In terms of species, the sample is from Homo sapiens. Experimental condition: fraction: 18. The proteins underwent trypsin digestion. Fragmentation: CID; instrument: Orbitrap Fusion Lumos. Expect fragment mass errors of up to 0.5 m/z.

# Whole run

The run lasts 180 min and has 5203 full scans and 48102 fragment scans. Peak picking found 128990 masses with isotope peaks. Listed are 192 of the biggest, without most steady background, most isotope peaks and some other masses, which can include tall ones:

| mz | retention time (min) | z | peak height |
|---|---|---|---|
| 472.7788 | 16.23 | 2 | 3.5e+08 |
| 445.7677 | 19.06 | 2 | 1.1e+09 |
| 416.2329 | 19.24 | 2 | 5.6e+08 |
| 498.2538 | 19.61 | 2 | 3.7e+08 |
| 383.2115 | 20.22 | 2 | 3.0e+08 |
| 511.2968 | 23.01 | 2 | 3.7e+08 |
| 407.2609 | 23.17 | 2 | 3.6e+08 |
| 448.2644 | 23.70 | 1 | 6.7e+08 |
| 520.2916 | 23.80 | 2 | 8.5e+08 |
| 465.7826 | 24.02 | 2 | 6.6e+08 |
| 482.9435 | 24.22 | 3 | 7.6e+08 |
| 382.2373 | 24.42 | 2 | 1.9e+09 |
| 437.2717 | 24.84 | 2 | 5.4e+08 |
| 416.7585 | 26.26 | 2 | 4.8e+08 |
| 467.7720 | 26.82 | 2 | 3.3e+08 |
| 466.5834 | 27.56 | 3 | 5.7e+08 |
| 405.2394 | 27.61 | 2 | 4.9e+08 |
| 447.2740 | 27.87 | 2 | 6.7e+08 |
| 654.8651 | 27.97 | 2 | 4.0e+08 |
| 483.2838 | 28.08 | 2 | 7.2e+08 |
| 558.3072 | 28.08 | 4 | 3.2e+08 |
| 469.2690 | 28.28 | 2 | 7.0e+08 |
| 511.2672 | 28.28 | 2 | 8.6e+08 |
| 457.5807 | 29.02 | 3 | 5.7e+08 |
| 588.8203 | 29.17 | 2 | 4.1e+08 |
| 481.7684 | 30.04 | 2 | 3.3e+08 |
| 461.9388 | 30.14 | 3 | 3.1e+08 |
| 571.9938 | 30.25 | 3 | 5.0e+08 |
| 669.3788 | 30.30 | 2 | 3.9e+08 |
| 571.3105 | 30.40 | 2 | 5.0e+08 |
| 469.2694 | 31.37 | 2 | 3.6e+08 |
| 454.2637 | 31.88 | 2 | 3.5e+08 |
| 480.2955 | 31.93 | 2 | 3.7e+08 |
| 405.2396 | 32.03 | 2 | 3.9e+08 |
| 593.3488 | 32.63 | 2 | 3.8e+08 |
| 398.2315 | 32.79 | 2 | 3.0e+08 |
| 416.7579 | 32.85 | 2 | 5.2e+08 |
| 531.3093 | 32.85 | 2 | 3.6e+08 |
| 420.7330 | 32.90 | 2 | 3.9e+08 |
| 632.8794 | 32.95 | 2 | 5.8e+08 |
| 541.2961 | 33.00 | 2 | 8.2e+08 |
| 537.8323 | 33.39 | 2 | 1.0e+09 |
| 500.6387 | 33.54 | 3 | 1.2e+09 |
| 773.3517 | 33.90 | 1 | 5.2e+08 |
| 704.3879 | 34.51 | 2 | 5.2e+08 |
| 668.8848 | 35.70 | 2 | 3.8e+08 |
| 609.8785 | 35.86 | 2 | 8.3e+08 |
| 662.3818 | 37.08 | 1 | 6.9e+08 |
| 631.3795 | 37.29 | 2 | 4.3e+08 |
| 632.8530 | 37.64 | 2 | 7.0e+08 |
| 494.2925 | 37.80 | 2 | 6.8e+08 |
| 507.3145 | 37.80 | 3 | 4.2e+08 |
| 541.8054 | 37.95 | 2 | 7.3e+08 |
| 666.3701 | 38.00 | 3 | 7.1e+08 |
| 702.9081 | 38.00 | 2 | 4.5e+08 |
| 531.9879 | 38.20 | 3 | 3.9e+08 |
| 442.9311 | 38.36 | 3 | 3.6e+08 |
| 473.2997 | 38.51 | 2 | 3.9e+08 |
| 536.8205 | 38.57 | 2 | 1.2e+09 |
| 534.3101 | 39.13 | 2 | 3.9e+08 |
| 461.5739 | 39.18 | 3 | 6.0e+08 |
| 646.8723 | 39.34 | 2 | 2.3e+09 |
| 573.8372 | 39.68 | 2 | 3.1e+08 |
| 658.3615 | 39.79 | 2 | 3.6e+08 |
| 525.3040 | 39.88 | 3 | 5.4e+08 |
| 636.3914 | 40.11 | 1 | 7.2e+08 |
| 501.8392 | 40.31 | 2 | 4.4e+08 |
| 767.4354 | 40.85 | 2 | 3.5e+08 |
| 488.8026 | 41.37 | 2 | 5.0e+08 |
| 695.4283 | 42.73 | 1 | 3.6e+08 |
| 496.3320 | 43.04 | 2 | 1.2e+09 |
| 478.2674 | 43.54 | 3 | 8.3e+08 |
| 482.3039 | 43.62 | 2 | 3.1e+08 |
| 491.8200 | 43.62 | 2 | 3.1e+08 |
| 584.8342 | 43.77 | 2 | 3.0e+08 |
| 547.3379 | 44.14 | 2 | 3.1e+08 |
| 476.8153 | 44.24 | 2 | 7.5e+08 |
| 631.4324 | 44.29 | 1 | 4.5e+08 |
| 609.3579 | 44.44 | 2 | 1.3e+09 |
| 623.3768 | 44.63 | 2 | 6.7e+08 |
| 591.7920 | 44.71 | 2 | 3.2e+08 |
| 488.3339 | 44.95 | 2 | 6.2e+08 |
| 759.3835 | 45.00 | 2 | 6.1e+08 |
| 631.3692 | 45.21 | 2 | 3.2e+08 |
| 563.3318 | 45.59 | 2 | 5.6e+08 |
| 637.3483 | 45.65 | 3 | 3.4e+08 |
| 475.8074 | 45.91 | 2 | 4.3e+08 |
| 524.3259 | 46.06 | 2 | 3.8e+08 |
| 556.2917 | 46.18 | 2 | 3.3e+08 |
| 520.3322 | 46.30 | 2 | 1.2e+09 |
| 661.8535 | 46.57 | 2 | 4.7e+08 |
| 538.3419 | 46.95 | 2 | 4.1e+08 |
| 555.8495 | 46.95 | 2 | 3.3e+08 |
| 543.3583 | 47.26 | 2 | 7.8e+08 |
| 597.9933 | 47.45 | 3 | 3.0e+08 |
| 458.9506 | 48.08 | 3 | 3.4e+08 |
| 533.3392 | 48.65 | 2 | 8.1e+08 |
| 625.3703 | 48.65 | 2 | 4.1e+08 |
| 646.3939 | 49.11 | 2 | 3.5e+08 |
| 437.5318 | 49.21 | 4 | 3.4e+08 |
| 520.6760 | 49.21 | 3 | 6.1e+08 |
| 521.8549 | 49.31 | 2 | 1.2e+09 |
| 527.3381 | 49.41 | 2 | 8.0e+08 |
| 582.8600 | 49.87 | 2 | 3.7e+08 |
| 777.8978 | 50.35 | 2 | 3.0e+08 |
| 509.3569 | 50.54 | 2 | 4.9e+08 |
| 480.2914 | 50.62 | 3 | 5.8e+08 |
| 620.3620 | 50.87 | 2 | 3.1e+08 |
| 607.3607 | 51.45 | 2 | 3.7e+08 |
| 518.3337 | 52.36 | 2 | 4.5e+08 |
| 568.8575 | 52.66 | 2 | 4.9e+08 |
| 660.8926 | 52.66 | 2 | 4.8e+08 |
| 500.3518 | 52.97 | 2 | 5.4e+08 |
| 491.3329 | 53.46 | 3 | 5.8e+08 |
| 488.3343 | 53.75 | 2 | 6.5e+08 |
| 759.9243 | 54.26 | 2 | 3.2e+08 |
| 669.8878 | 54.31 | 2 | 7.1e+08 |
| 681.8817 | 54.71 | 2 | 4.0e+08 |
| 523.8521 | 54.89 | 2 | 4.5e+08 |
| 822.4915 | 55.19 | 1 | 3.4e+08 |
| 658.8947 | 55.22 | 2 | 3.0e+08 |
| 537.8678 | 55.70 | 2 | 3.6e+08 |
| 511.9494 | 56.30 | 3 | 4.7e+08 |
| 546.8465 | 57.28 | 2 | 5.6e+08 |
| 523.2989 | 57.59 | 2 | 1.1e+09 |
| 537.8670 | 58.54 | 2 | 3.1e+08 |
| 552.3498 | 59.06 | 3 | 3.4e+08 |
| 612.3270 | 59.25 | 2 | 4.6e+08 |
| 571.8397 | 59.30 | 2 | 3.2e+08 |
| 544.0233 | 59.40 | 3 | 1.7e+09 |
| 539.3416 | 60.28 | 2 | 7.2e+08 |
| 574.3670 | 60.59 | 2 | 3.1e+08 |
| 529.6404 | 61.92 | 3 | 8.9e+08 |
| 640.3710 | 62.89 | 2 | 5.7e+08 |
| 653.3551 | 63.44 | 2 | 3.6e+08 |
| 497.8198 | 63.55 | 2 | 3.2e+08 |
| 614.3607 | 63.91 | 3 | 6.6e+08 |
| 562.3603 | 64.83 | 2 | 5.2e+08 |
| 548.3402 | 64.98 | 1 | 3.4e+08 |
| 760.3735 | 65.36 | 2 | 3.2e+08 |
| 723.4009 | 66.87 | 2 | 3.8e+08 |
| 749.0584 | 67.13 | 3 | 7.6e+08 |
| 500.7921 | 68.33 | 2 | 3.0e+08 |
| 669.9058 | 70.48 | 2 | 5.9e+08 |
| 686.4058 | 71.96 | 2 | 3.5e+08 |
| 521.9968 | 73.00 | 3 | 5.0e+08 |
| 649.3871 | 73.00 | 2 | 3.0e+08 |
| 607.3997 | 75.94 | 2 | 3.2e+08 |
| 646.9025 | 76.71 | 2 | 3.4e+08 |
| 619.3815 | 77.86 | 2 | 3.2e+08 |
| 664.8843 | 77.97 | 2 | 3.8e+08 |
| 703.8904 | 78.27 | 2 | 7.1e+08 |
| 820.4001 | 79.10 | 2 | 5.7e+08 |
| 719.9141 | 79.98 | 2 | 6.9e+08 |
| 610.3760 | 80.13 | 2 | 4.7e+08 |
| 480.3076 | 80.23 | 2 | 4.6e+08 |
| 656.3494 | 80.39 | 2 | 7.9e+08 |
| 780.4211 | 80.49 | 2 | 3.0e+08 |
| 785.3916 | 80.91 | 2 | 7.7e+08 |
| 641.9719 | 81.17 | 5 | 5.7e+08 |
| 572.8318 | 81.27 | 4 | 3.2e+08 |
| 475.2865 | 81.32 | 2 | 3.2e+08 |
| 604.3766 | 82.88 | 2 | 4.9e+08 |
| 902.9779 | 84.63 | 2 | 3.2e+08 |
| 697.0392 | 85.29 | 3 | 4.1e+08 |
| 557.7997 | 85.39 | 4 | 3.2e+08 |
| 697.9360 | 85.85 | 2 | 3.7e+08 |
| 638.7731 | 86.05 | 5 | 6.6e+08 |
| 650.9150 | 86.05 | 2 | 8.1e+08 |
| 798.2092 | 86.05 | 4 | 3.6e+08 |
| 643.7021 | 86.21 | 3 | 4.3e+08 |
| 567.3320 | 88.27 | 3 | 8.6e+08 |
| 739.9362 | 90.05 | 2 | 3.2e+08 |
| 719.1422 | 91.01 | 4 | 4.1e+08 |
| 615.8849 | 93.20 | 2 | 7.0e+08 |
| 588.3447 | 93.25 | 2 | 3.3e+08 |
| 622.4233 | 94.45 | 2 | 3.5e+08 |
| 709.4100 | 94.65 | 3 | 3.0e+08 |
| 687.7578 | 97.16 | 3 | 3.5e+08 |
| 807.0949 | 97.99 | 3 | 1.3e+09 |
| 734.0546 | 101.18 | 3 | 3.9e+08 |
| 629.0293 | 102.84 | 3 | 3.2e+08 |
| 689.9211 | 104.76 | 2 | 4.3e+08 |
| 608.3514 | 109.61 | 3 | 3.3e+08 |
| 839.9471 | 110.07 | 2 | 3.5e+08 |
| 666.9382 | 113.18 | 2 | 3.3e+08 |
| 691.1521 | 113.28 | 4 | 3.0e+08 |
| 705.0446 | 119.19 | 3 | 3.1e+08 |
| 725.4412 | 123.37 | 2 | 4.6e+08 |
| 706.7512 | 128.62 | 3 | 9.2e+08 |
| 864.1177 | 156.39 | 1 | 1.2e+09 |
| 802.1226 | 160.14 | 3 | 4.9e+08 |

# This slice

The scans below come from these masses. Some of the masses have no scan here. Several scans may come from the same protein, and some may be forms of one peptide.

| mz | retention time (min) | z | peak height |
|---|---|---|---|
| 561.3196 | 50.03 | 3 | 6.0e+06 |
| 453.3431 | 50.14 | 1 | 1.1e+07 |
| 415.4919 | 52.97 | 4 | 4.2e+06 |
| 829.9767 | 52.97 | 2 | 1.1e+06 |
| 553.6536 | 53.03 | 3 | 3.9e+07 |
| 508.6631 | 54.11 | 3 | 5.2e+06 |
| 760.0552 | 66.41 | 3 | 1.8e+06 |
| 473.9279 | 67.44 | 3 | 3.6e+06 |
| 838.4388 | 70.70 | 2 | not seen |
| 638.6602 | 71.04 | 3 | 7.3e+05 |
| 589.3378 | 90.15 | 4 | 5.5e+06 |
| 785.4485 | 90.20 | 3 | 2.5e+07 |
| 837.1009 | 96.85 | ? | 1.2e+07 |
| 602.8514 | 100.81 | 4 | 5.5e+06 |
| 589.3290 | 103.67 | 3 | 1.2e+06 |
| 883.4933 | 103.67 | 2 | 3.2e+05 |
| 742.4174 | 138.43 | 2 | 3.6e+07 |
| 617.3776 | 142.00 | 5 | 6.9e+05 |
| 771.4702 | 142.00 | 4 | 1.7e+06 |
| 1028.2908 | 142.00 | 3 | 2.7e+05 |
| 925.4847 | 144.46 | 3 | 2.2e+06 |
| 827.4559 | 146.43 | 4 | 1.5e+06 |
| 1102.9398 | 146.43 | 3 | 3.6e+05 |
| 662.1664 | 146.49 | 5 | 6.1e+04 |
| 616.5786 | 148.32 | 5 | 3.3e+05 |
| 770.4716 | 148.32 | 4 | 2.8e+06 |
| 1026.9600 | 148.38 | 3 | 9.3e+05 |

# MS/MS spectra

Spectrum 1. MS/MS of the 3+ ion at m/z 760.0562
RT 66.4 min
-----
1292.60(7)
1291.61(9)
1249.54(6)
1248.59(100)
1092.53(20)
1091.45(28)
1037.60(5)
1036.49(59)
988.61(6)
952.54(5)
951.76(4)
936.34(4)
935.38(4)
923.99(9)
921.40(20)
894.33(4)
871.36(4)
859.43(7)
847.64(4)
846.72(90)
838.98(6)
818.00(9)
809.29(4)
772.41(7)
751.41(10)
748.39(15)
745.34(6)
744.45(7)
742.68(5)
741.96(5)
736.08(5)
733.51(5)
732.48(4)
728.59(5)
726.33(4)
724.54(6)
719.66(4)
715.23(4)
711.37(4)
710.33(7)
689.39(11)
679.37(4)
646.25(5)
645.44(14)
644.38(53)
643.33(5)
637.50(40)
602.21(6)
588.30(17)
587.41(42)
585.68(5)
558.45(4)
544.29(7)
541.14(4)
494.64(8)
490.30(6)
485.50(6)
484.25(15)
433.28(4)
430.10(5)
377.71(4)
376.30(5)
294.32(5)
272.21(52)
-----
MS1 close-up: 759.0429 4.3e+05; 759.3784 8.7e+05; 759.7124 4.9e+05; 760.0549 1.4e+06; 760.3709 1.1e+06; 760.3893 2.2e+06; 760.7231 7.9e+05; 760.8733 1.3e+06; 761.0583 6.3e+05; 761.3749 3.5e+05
Top candidate: (tmt)-EDQWM(ox)GVTVQSQGPGGK(tmt)
Estimated confidence: 99%
Assignments:
376.30  y1
433.28  y2
490.30  y3
587.41  y4
644.38  y5
772.41  y6
859.43  y7
494.64  y8++
838.98  y14++
602.21  b3
935.38  b5
1091.45  b7
1291.61  b9
710.33  b10++
818.00  b12++
846.72  b13++
637.50  b9-H2O++
588.30  y4 iso1
645.44  y5 iso1
1092.53  b7 iso1
1292.60  b9 iso1

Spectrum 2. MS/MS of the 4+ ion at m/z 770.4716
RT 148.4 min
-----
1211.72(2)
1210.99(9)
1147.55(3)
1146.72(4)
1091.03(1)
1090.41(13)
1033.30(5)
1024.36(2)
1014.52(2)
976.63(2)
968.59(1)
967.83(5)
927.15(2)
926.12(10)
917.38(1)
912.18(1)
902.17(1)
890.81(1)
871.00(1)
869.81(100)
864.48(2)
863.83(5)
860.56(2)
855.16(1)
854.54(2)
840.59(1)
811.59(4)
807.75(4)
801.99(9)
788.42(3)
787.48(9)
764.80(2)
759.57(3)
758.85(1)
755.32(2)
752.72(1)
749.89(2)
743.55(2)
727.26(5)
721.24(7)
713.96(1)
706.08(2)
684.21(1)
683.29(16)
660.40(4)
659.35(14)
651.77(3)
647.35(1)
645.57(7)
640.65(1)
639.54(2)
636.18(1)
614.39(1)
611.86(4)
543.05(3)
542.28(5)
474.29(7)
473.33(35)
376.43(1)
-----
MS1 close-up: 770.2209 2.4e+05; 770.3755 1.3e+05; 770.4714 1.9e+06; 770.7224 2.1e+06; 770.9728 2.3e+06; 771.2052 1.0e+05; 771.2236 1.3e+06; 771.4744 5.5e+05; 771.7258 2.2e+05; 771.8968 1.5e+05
Top candidate: (tmt)-VINLGK(tmt)PLTNLGTATLNIQWPK(tmt)
Estimated confidence: 99%
Assignments:
473.33  y2
659.35  y3
787.48  y4
542.28  b6++
811.59  b11++
926.12  b14++
976.63  b15++
1033.30  b16++
1090.41  b17++
1146.72  b18++
1210.99  b19++
869.81  b20+++
1211.72  y8-NH3
474.29  y2 iso1
660.40  y3 iso1
788.42  y4 iso1

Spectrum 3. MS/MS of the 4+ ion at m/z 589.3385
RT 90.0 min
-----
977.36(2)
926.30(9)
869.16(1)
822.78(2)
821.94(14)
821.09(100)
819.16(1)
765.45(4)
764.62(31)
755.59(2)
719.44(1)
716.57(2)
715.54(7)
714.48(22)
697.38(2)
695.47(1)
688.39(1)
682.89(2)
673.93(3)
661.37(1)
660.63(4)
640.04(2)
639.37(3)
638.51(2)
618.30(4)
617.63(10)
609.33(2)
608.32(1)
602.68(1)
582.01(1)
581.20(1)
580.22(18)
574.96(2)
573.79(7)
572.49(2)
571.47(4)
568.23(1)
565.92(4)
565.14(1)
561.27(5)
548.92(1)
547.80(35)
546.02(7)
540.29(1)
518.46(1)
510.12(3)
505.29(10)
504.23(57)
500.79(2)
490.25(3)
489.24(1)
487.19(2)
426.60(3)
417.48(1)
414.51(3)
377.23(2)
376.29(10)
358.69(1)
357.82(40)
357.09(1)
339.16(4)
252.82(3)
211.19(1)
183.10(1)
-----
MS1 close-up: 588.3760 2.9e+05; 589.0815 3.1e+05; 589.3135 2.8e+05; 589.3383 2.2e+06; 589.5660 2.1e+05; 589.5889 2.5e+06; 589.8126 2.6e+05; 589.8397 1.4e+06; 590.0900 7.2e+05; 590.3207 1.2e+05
Top candidate: (tmt)-EGNQDK(tmt)FSYLPIQK(tmt)
Estimated confidence: 99%
Assignments:
376.29  y1
504.23  y2
252.82  y2++
617.63  y3
714.48  y4
357.82  y4++
414.51  y5++
565.92  b6++
639.37  b7++
682.89  b8++
764.62  b9++
821.09  b10++
926.30  b12++
673.93  b8-H2O++
377.23  y1 iso1
505.29  y2 iso1
715.54  y4 iso1

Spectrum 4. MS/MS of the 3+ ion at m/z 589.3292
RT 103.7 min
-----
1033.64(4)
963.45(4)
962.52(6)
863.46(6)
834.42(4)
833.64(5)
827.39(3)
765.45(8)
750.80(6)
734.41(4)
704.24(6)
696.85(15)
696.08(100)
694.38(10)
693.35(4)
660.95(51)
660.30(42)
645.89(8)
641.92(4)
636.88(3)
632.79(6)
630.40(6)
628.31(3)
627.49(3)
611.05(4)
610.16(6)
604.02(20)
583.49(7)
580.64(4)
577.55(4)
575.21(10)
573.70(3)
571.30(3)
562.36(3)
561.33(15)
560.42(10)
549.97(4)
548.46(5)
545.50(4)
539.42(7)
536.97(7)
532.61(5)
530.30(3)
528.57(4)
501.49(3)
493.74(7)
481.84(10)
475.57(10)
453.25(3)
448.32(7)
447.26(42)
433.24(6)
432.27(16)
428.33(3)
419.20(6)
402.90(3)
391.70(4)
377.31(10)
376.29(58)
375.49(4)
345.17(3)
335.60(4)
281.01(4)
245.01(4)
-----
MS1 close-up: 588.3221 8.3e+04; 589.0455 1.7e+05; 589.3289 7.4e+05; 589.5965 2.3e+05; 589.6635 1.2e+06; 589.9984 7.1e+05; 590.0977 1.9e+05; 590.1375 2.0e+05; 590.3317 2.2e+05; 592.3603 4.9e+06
Top candidate: (tmt)-N(deam)GYQGLVDELAK(tmt)
Estimated confidence: 90%
Assignments:
376.29  y1
447.26  y2
560.42  y3
345.17  b1
693.35  b4
863.46  b6
432.27  b6++
962.52  b7
481.84  b7++
604.02  b9++
660.30  b10++
696.08  b11++
377.31  y1 iso1
448.32  y2 iso1
963.45  b7 iso1

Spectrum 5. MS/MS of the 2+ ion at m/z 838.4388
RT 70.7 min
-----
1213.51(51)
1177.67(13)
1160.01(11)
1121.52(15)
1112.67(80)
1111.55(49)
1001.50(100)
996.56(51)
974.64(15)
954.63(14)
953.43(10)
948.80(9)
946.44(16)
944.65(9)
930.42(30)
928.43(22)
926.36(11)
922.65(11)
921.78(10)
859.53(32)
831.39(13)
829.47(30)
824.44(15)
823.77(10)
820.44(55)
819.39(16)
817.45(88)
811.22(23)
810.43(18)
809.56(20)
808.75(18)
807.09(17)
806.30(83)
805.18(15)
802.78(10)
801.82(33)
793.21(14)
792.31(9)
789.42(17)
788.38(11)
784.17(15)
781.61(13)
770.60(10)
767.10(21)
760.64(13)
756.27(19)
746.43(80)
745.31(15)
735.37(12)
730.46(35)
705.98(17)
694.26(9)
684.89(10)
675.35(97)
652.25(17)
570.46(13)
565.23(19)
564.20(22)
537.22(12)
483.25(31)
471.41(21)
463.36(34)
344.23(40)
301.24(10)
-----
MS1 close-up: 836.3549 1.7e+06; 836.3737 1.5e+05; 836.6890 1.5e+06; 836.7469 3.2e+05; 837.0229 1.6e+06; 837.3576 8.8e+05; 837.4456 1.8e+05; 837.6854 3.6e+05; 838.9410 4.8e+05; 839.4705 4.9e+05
Top candidate: (tmt)-AC(triox)LDHLAPDSK(tmt)
Estimated confidence: 85%
Assignments:
463.36  y2
675.35  y4
746.43  y5
859.53  y6
996.56  y7
1111.55  y8
301.24  b1
565.23  b3
817.45  b5
930.42  b6
1001.50  b7
1213.51  b9
537.22  a3
652.25  a4
789.42  a5
829.47  prec-H2O++

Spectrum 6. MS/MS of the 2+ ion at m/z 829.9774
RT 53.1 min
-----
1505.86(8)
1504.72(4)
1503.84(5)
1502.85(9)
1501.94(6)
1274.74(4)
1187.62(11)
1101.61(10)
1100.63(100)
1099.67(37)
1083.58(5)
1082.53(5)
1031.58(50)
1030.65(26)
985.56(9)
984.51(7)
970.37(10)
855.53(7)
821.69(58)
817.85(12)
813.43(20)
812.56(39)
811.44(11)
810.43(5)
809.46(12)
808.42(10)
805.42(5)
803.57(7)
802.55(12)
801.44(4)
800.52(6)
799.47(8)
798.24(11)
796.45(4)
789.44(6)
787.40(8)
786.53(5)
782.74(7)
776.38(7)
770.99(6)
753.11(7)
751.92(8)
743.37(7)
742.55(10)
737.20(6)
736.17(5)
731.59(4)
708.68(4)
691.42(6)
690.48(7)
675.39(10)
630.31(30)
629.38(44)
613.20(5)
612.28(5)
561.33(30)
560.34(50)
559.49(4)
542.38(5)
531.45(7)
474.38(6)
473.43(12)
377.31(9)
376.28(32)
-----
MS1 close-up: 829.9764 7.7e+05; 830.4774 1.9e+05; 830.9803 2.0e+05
Top candidate: (tmt)-RAGDLLEDSPK(tmt)
Estimated confidence: 99%
Assignments:
376.28  y1
473.43  y2
560.34  y3
675.39  y4
1030.65  y7
629.38  b4
742.55  b5
855.53  b6
984.51  b7
1099.67  b8
542.38  y3-H2O
786.53  y5-H2O
787.40  y5-NH3
612.28  b4-NH3
1082.53  b8-NH3
377.31  y1 iso1

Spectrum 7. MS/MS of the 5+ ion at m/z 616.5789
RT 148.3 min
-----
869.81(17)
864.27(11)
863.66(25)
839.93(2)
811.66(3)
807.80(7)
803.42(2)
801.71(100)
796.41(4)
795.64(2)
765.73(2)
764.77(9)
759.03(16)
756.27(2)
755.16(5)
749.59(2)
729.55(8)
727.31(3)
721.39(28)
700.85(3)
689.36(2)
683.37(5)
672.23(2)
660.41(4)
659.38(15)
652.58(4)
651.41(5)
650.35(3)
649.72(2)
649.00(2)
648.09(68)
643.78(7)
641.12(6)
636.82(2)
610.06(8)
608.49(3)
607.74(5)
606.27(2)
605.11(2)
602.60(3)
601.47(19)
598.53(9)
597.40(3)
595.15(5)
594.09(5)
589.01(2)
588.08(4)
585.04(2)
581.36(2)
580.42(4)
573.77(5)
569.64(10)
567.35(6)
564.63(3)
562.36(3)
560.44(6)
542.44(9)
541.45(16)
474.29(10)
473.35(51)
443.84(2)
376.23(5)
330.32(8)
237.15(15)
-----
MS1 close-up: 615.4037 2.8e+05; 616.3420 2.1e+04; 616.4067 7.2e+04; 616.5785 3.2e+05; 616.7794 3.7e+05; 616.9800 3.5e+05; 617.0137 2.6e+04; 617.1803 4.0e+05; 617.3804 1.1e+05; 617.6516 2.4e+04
The same neutral mass as scan 2, in a different charge state and at about the same time. Shared peaks include that scan's b11++, y2 and y3.
Top candidate: (tmt)-VINLGK(tmt)PLTNLGTATLNIQWPK(tmt)
Estimated confidence: 90%
Assignments:
376.23  y1
473.35  y2
237.15  y2++
659.38  y3
330.32  y3++
729.55  y11++
811.66  b11++
651.41  b4-H2O
474.29  y2 iso1
660.41  y3 iso1

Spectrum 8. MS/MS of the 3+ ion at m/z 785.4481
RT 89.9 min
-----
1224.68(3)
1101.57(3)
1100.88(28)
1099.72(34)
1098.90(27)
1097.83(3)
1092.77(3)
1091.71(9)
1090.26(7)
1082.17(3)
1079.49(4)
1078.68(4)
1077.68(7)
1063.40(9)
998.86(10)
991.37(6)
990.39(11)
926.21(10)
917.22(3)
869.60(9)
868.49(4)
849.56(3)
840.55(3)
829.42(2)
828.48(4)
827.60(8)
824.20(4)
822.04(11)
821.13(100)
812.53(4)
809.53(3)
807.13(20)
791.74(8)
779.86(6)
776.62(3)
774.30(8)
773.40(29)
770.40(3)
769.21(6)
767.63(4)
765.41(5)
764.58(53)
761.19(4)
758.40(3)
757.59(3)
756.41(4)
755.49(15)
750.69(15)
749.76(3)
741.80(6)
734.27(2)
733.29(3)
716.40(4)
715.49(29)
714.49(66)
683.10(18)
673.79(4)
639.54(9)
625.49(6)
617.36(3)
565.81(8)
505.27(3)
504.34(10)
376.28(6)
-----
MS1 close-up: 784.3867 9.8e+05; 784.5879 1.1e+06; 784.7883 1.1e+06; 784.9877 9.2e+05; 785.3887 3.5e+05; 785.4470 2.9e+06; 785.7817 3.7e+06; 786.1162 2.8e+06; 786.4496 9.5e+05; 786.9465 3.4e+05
Same neutral mass as scan 3, in a different charge state and at about the same time. Recurring here: that scan's b8++, b9++, b10++, b12++, y1, y2, y3 and y4.
Top candidate: (tmt)-EGNQDK(tmt)FSYLPIQK(tmt)
Estimated confidence: 99%
Assignments:
376.28  y1
504.34  y2
617.36  y3
714.49  y4
827.60  y5
1077.68  y7
1224.68  y8
791.74  y9++
998.86  y13++
773.40  b5
565.81  b6++
639.54  b7++
683.10  b8++
764.58  b9++
821.13  b10++
869.60  b11++
926.21  b12++
809.53  y5-H2O
755.49  b9-H2O++ or b5-H2O
505.27  y2 iso1
715.49  y4 iso1
774.30  b5 iso1
828.48  y5 iso1
1078.68  y7 iso1

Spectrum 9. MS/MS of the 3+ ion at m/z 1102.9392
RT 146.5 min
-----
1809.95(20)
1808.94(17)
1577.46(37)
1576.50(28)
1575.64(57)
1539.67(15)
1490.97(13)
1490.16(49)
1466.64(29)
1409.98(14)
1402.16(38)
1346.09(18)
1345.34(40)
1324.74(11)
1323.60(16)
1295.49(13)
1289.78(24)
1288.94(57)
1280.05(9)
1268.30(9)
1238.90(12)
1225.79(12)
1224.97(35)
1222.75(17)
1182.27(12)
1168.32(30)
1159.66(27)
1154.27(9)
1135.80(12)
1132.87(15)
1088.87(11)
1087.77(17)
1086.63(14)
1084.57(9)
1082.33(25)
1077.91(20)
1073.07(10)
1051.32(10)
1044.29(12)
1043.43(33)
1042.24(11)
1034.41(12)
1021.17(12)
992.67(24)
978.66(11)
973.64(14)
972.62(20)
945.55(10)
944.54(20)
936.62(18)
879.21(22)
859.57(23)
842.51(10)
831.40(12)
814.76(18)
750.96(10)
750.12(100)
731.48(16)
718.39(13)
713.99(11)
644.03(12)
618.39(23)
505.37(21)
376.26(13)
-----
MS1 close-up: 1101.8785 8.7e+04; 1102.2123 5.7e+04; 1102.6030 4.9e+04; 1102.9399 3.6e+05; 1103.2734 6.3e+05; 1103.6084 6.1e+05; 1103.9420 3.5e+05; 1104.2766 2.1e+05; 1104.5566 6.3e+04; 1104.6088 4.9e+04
Top candidate: (tmt)-VC(cam)TQLLVSRPDEENITSYLQLIEK(tmt)
Estimated confidence: 99%
Assignments:
376.26  y1
505.37  y2
618.39  y3
731.48  y4
859.57  y5
972.62  y6
1135.80  y7
1222.75  y8
1808.94  y13
1132.87  y17++
1182.27  y18++
1238.90  y19++
1295.49  y20++
1409.98  y22++
1490.16  y23++
718.39  b4
831.40  b5
944.54  b6
644.03  b9++
750.12  b11++
814.76  b12++
879.21  b13++
992.67  b15++
1043.43  b16++
1086.63  b17++
1168.32  b18++
1224.97  b19++
1288.94  b20++
1345.34  b21++
1402.16  b22++
1466.64  b23++
842.51  y5-NH3
945.55  b6 iso1
973.64  y6 iso1
1809.95  y13 iso1

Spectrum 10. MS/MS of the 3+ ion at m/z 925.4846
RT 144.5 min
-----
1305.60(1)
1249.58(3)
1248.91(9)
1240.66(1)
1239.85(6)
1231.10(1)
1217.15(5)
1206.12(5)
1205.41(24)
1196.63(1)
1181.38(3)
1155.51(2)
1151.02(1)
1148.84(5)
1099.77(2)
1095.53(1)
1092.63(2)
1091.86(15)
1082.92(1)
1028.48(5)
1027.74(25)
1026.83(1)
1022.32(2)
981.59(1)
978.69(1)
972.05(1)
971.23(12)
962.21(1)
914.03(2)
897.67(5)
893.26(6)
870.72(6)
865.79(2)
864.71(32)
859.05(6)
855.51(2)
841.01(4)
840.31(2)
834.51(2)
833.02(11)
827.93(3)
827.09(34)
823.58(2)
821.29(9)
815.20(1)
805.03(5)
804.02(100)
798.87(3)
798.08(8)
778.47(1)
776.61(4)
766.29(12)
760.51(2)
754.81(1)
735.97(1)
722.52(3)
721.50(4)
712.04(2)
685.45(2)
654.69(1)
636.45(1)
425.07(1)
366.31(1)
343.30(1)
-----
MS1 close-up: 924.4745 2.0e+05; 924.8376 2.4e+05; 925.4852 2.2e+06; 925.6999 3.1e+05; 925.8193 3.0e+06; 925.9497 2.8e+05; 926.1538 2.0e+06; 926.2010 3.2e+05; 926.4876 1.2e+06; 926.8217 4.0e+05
Top candidate: (tmt)-LAYSNGK(tmt)DDEQNFIQNLSLF
Estimated confidence: 99%
Assignments:
721.50  y6
834.51  y7
1181.38  y18++
712.04  b9++
776.61  b10++
840.31  b11++
897.67  b12++
971.23  b13++
1027.74  b14++
1091.86  b15++
1148.84  b16++
1205.41  b17++
1248.91  b18++

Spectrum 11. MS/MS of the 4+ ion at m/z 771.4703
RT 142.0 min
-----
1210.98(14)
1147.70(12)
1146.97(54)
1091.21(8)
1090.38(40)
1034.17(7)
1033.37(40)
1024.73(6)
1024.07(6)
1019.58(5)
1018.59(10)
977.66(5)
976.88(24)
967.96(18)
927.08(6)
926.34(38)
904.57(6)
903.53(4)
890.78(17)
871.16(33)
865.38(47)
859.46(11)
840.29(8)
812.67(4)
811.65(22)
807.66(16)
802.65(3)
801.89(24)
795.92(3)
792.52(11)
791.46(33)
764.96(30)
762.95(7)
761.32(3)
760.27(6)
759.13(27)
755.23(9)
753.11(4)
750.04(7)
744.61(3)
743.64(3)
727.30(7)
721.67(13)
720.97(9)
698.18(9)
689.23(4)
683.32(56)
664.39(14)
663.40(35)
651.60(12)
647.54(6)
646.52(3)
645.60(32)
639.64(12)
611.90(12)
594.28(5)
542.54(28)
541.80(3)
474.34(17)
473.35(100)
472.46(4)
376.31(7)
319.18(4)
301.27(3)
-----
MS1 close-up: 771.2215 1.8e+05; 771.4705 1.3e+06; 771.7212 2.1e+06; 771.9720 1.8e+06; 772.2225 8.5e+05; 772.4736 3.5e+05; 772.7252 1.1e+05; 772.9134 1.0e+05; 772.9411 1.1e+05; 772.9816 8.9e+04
Compared with scan 7, this peptide measures about 3.99 Da heavier. Recurring here: scan 7's b11++, y1 and y2. Shifted by that mass: scan 7's y3 to 663.40.
Top candidate: (tmt)-VINLGK(tmt)PLTNLGTATLNIQW(kyn)PK(tmt)
Estimated confidence: 90%
Assignments:
376.31  y1
473.35  y2
663.40  y3
791.46  y4
904.57  y5
1018.59  y6
542.54  b6++
647.54  b8++
698.18  b9++
755.23  b10++
811.65  b11++
840.29  b12++
890.78  b13++
926.34  b14++
976.88  b15++
1033.37  b16++
1090.38  b17++
1146.97  b18++
1210.98  b19++
301.27  a1
474.34  y2 iso1
664.39  y3 iso1
792.52  y4 iso1
1019.58  y6 iso1

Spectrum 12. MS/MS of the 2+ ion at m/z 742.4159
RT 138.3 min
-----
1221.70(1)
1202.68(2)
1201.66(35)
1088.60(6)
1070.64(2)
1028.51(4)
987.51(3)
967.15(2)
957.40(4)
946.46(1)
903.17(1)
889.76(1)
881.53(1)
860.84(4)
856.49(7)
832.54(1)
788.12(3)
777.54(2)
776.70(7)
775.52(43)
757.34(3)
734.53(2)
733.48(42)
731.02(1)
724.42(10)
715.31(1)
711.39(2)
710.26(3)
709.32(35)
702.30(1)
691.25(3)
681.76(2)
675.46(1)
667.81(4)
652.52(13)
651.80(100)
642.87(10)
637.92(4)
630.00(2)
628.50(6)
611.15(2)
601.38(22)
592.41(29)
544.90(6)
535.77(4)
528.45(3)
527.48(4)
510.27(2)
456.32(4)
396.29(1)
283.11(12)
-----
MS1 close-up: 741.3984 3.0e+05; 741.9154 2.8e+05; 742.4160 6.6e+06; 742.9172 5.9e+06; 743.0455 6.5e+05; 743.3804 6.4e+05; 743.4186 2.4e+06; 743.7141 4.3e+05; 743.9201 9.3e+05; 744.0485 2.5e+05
Top candidate: (tmt)-LIATFPDTLTY
Estimated confidence: 99%
Assignments:
283.11  y2
709.32  y6
856.49  y7
957.40  y8
1028.51  y9
456.32  b2
527.48  b3
628.50  b4
775.52  b5
987.51  b7
1088.60  b8
1201.66  b9
691.25  y6-H2O
757.34  b5-H2O
1070.64  b8-H2O
733.48  prec-H2O++
710.26  y6 iso1
776.70  b5 iso1
1202.68  b9 iso1

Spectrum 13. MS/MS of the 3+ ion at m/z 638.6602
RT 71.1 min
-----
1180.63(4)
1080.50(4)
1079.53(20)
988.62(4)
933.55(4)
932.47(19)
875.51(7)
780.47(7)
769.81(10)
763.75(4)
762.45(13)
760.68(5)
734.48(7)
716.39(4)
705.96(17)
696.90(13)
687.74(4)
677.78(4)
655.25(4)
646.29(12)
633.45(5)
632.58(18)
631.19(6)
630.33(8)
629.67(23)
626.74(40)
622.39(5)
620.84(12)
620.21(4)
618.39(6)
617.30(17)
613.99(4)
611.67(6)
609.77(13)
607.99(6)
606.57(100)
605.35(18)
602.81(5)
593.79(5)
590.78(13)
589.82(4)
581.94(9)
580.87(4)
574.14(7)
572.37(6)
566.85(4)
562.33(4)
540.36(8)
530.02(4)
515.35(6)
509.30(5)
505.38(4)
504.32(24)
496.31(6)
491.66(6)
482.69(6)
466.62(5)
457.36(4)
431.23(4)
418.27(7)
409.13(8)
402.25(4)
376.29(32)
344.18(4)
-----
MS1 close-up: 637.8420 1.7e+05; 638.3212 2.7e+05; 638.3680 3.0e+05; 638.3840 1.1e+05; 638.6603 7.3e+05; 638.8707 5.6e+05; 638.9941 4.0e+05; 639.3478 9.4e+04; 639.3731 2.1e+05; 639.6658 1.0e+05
Top candidate: (tmt)-C(triox)LTHEAFTETQK(tmt)
Estimated confidence: 80%
Assignments:
376.29  y1
504.32  y2
605.35  y3
734.48  y4
418.27  y5++
431.23  b5++
932.47  b6
1079.53  b7
540.36  b7++
1180.63  b8
590.78  b8++
705.96  b10++
769.81  b11++
716.39  y4-H2O
581.94  b8-H2O++
646.29  b9-H2O++
696.90  b10-H2O++
632.58  prec-H2O+++
505.38  y2 iso1
933.55  b6 iso1
1080.50  b7 iso1

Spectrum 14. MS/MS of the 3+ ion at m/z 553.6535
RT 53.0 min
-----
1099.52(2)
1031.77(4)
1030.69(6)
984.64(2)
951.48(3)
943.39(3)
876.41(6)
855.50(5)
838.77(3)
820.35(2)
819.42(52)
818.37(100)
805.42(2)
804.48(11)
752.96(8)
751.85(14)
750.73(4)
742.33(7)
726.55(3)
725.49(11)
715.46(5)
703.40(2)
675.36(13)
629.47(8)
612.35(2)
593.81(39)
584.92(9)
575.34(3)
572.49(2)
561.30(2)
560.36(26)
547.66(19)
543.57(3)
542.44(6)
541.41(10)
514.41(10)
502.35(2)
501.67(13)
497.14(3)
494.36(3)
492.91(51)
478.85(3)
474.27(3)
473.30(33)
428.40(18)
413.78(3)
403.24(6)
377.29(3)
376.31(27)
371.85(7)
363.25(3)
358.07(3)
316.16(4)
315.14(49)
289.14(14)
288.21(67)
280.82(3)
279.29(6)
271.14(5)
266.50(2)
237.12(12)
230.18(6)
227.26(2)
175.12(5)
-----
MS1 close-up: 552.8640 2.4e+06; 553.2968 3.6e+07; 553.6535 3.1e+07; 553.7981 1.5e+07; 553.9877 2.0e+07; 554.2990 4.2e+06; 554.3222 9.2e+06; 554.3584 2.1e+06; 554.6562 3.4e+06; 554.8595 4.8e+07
Same neutral mass as scan 6, at another charge and at about the same time. Recurring here: that scan's b6, b7, b8, y1, y2, y3, y4 and y7.
Top candidate: (tmt)-RAGDLLEDSPK(tmt)
Estimated confidence: 99%
Assignments:
376.31  y1
473.30  y2
237.12  y2++
560.36  y3
675.36  y4
804.48  y5
1030.69  y7
514.41  b3
629.47  b4
315.14  b4++
371.85  b5++
855.50  b6
428.40  b6++
984.64  b7
492.91  b7++
1099.52  b8
593.81  b9++
612.35  b4-NH3
541.41  b8-H2O++
584.92  b9-H2O++
547.66  prec-H2O+++
377.29  y1 iso1
474.27  y2 iso1
561.30  y3 iso1
805.42  y5 iso1
1031.77  y7 iso1

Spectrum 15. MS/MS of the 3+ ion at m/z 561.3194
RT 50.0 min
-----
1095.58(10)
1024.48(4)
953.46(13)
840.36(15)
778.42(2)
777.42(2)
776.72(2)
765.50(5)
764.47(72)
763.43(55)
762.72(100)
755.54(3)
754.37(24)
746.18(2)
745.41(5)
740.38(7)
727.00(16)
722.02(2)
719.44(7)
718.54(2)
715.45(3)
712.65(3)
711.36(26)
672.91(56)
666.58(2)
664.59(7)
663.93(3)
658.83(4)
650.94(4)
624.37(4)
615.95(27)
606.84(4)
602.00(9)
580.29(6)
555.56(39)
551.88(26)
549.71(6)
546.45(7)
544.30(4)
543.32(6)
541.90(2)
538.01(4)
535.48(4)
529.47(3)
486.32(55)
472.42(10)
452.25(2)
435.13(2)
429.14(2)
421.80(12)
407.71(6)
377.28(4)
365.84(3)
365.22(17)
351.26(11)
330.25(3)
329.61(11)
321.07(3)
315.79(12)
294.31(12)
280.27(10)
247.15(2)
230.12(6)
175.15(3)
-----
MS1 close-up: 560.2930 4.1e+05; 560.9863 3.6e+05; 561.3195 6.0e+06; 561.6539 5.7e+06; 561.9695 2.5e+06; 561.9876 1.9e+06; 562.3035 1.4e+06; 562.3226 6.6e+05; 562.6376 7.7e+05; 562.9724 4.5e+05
Top candidate: (tmt)-K(tmt)AALEMQNYR
Estimated confidence: 99%
Assignments:
175.15  y1
452.25  y3
580.29  y4
711.36  y5
840.36  y6
953.46  y7
1024.48  y8
1095.58  y9
294.31  b1++
329.61  b2++
365.22  b3++
421.80  b4++
486.32  b5++
551.88  b6++
615.95  b7++
672.91  b8++
754.37  b9++
555.56  prec-H2O+++

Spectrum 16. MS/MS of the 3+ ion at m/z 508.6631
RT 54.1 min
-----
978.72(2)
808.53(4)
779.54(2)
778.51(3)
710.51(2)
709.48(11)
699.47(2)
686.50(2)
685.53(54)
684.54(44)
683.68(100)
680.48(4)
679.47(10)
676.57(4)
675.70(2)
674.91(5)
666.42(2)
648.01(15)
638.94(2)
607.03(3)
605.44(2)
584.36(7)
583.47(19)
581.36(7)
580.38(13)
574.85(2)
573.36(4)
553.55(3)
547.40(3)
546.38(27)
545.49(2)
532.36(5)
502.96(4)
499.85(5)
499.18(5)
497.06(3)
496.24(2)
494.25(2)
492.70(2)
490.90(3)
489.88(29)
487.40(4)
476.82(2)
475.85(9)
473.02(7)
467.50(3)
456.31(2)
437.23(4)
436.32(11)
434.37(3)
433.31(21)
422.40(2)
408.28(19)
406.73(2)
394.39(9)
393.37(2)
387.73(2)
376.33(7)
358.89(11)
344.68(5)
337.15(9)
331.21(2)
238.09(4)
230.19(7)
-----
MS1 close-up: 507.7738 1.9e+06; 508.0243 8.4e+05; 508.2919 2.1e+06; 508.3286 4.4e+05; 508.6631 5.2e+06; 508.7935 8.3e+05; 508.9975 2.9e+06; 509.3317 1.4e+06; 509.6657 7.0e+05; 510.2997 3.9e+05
Top candidate: (tmt)-EK(tmt)VYIGK(tmt)
Estimated confidence: 99%
Assignments:
376.33  y1
433.31  y2
546.38  y3
709.48  y4
808.53  y5
583.47  y6++
358.89  b2++
408.28  b3++
489.88  b4++
434.37  y2 iso1
547.40  y3 iso1
710.51  y4 iso1

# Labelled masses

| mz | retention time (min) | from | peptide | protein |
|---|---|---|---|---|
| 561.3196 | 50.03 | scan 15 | (tmt)-K(tmt)AALEMQNYR | SAMD4B |
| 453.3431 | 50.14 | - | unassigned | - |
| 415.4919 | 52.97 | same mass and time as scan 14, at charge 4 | (tmt)-RAGDLLEDSPK(tmt) | HDGF |
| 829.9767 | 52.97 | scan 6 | (tmt)-RAGDLLEDSPK(tmt) | HDGF |
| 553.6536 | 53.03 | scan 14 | (tmt)-RAGDLLEDSPK(tmt) | HDGF |
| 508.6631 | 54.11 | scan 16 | (tmt)-EK(tmt)VYIGK(tmt) | XPO1 |
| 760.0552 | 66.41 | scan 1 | (tmt)-EDQWM(ox)GVTVQSQGPGGK(tmt) | ITGA6 |
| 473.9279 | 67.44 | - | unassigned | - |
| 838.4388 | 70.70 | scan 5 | (tmt)-AC(triox)LDHLAPDSK(tmt) | IQGAP3 |
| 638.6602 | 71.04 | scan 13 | (tmt)-C(triox)LTHEAFTETQK(tmt) (uncertain) | SAMD4B, if the peptide is right |
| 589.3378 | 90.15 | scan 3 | (tmt)-EGNQDK(tmt)FSYLPIQK(tmt) | ITGA6 |
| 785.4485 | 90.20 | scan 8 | (tmt)-EGNQDK(tmt)FSYLPIQK(tmt) | ITGA6 |
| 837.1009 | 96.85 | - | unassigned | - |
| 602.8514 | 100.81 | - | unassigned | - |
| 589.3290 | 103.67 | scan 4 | (tmt)-N(deam)GYQGLVDELAK(tmt) | IQGAP3 |
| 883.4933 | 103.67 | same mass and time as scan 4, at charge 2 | (tmt)-N(deam)GYQGLVDELAK(tmt) | IQGAP3 |
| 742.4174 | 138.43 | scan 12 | (tmt)-LIATFPDTLTY | ITGA6 |
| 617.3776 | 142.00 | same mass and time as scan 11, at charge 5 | (tmt)-VINLGK(tmt)PLTNLGTATLNIQW(kyn)PK(tmt) | ITGA6 |
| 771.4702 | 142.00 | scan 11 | (tmt)-VINLGK(tmt)PLTNLGTATLNIQW(kyn)PK(tmt) | ITGA6 |
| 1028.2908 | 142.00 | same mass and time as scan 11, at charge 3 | (tmt)-VINLGK(tmt)PLTNLGTATLNIQW(kyn)PK(tmt) | ITGA6 |
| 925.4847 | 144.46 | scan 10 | (tmt)-LAYSNGK(tmt)DDEQNFIQNLSLF | XPO1 |
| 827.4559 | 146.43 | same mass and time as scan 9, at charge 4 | (tmt)-VC(cam)TQLLVSRPDEENITSYLQLIEK(tmt) | SAMD4B |
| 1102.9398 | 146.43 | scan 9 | (tmt)-VC(cam)TQLLVSRPDEENITSYLQLIEK(tmt) | SAMD4B |
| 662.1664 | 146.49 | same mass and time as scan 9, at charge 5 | (tmt)-VC(cam)TQLLVSRPDEENITSYLQLIEK(tmt) | SAMD4B |
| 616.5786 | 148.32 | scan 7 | (tmt)-VINLGK(tmt)PLTNLGTATLNIQWPK(tmt) | ITGA6 |
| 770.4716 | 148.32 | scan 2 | (tmt)-VINLGK(tmt)PLTNLGTATLNIQWPK(tmt) | ITGA6 |
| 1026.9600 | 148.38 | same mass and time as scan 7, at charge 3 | (tmt)-VINLGK(tmt)PLTNLGTATLNIQWPK(tmt) | ITGA6 |

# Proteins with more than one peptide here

- Scans 1, 2, 3, 7, 8, 11 and 12: 4 peptides of Integrin alpha-6 (ITGA6, P23229). These scans cover residues 111-127, 685-698, 739-749 and 875-896 of its 1130 residues.
- Scans 4 and 5: 2 peptides of Ras GTPase-activating-like protein IQGAP3 (IQGAP3, Q86VI3). These scans cover residues 1457-1468 and 1514-1524 of its 1631 residues.
- Scans 9 and 15: 2 peptides of Protein Smaug homolog 2 (SAMD4B, Q5PRF9). These scans cover residues 482-505 and 537-546 of its 694 residues. Scan 13 may belong here too.
- Scans 10 and 16: 2 peptides of Exportin-1 (XPO1, O14980). These scans cover residues 123-129 and 306-325 of its 1071 residues.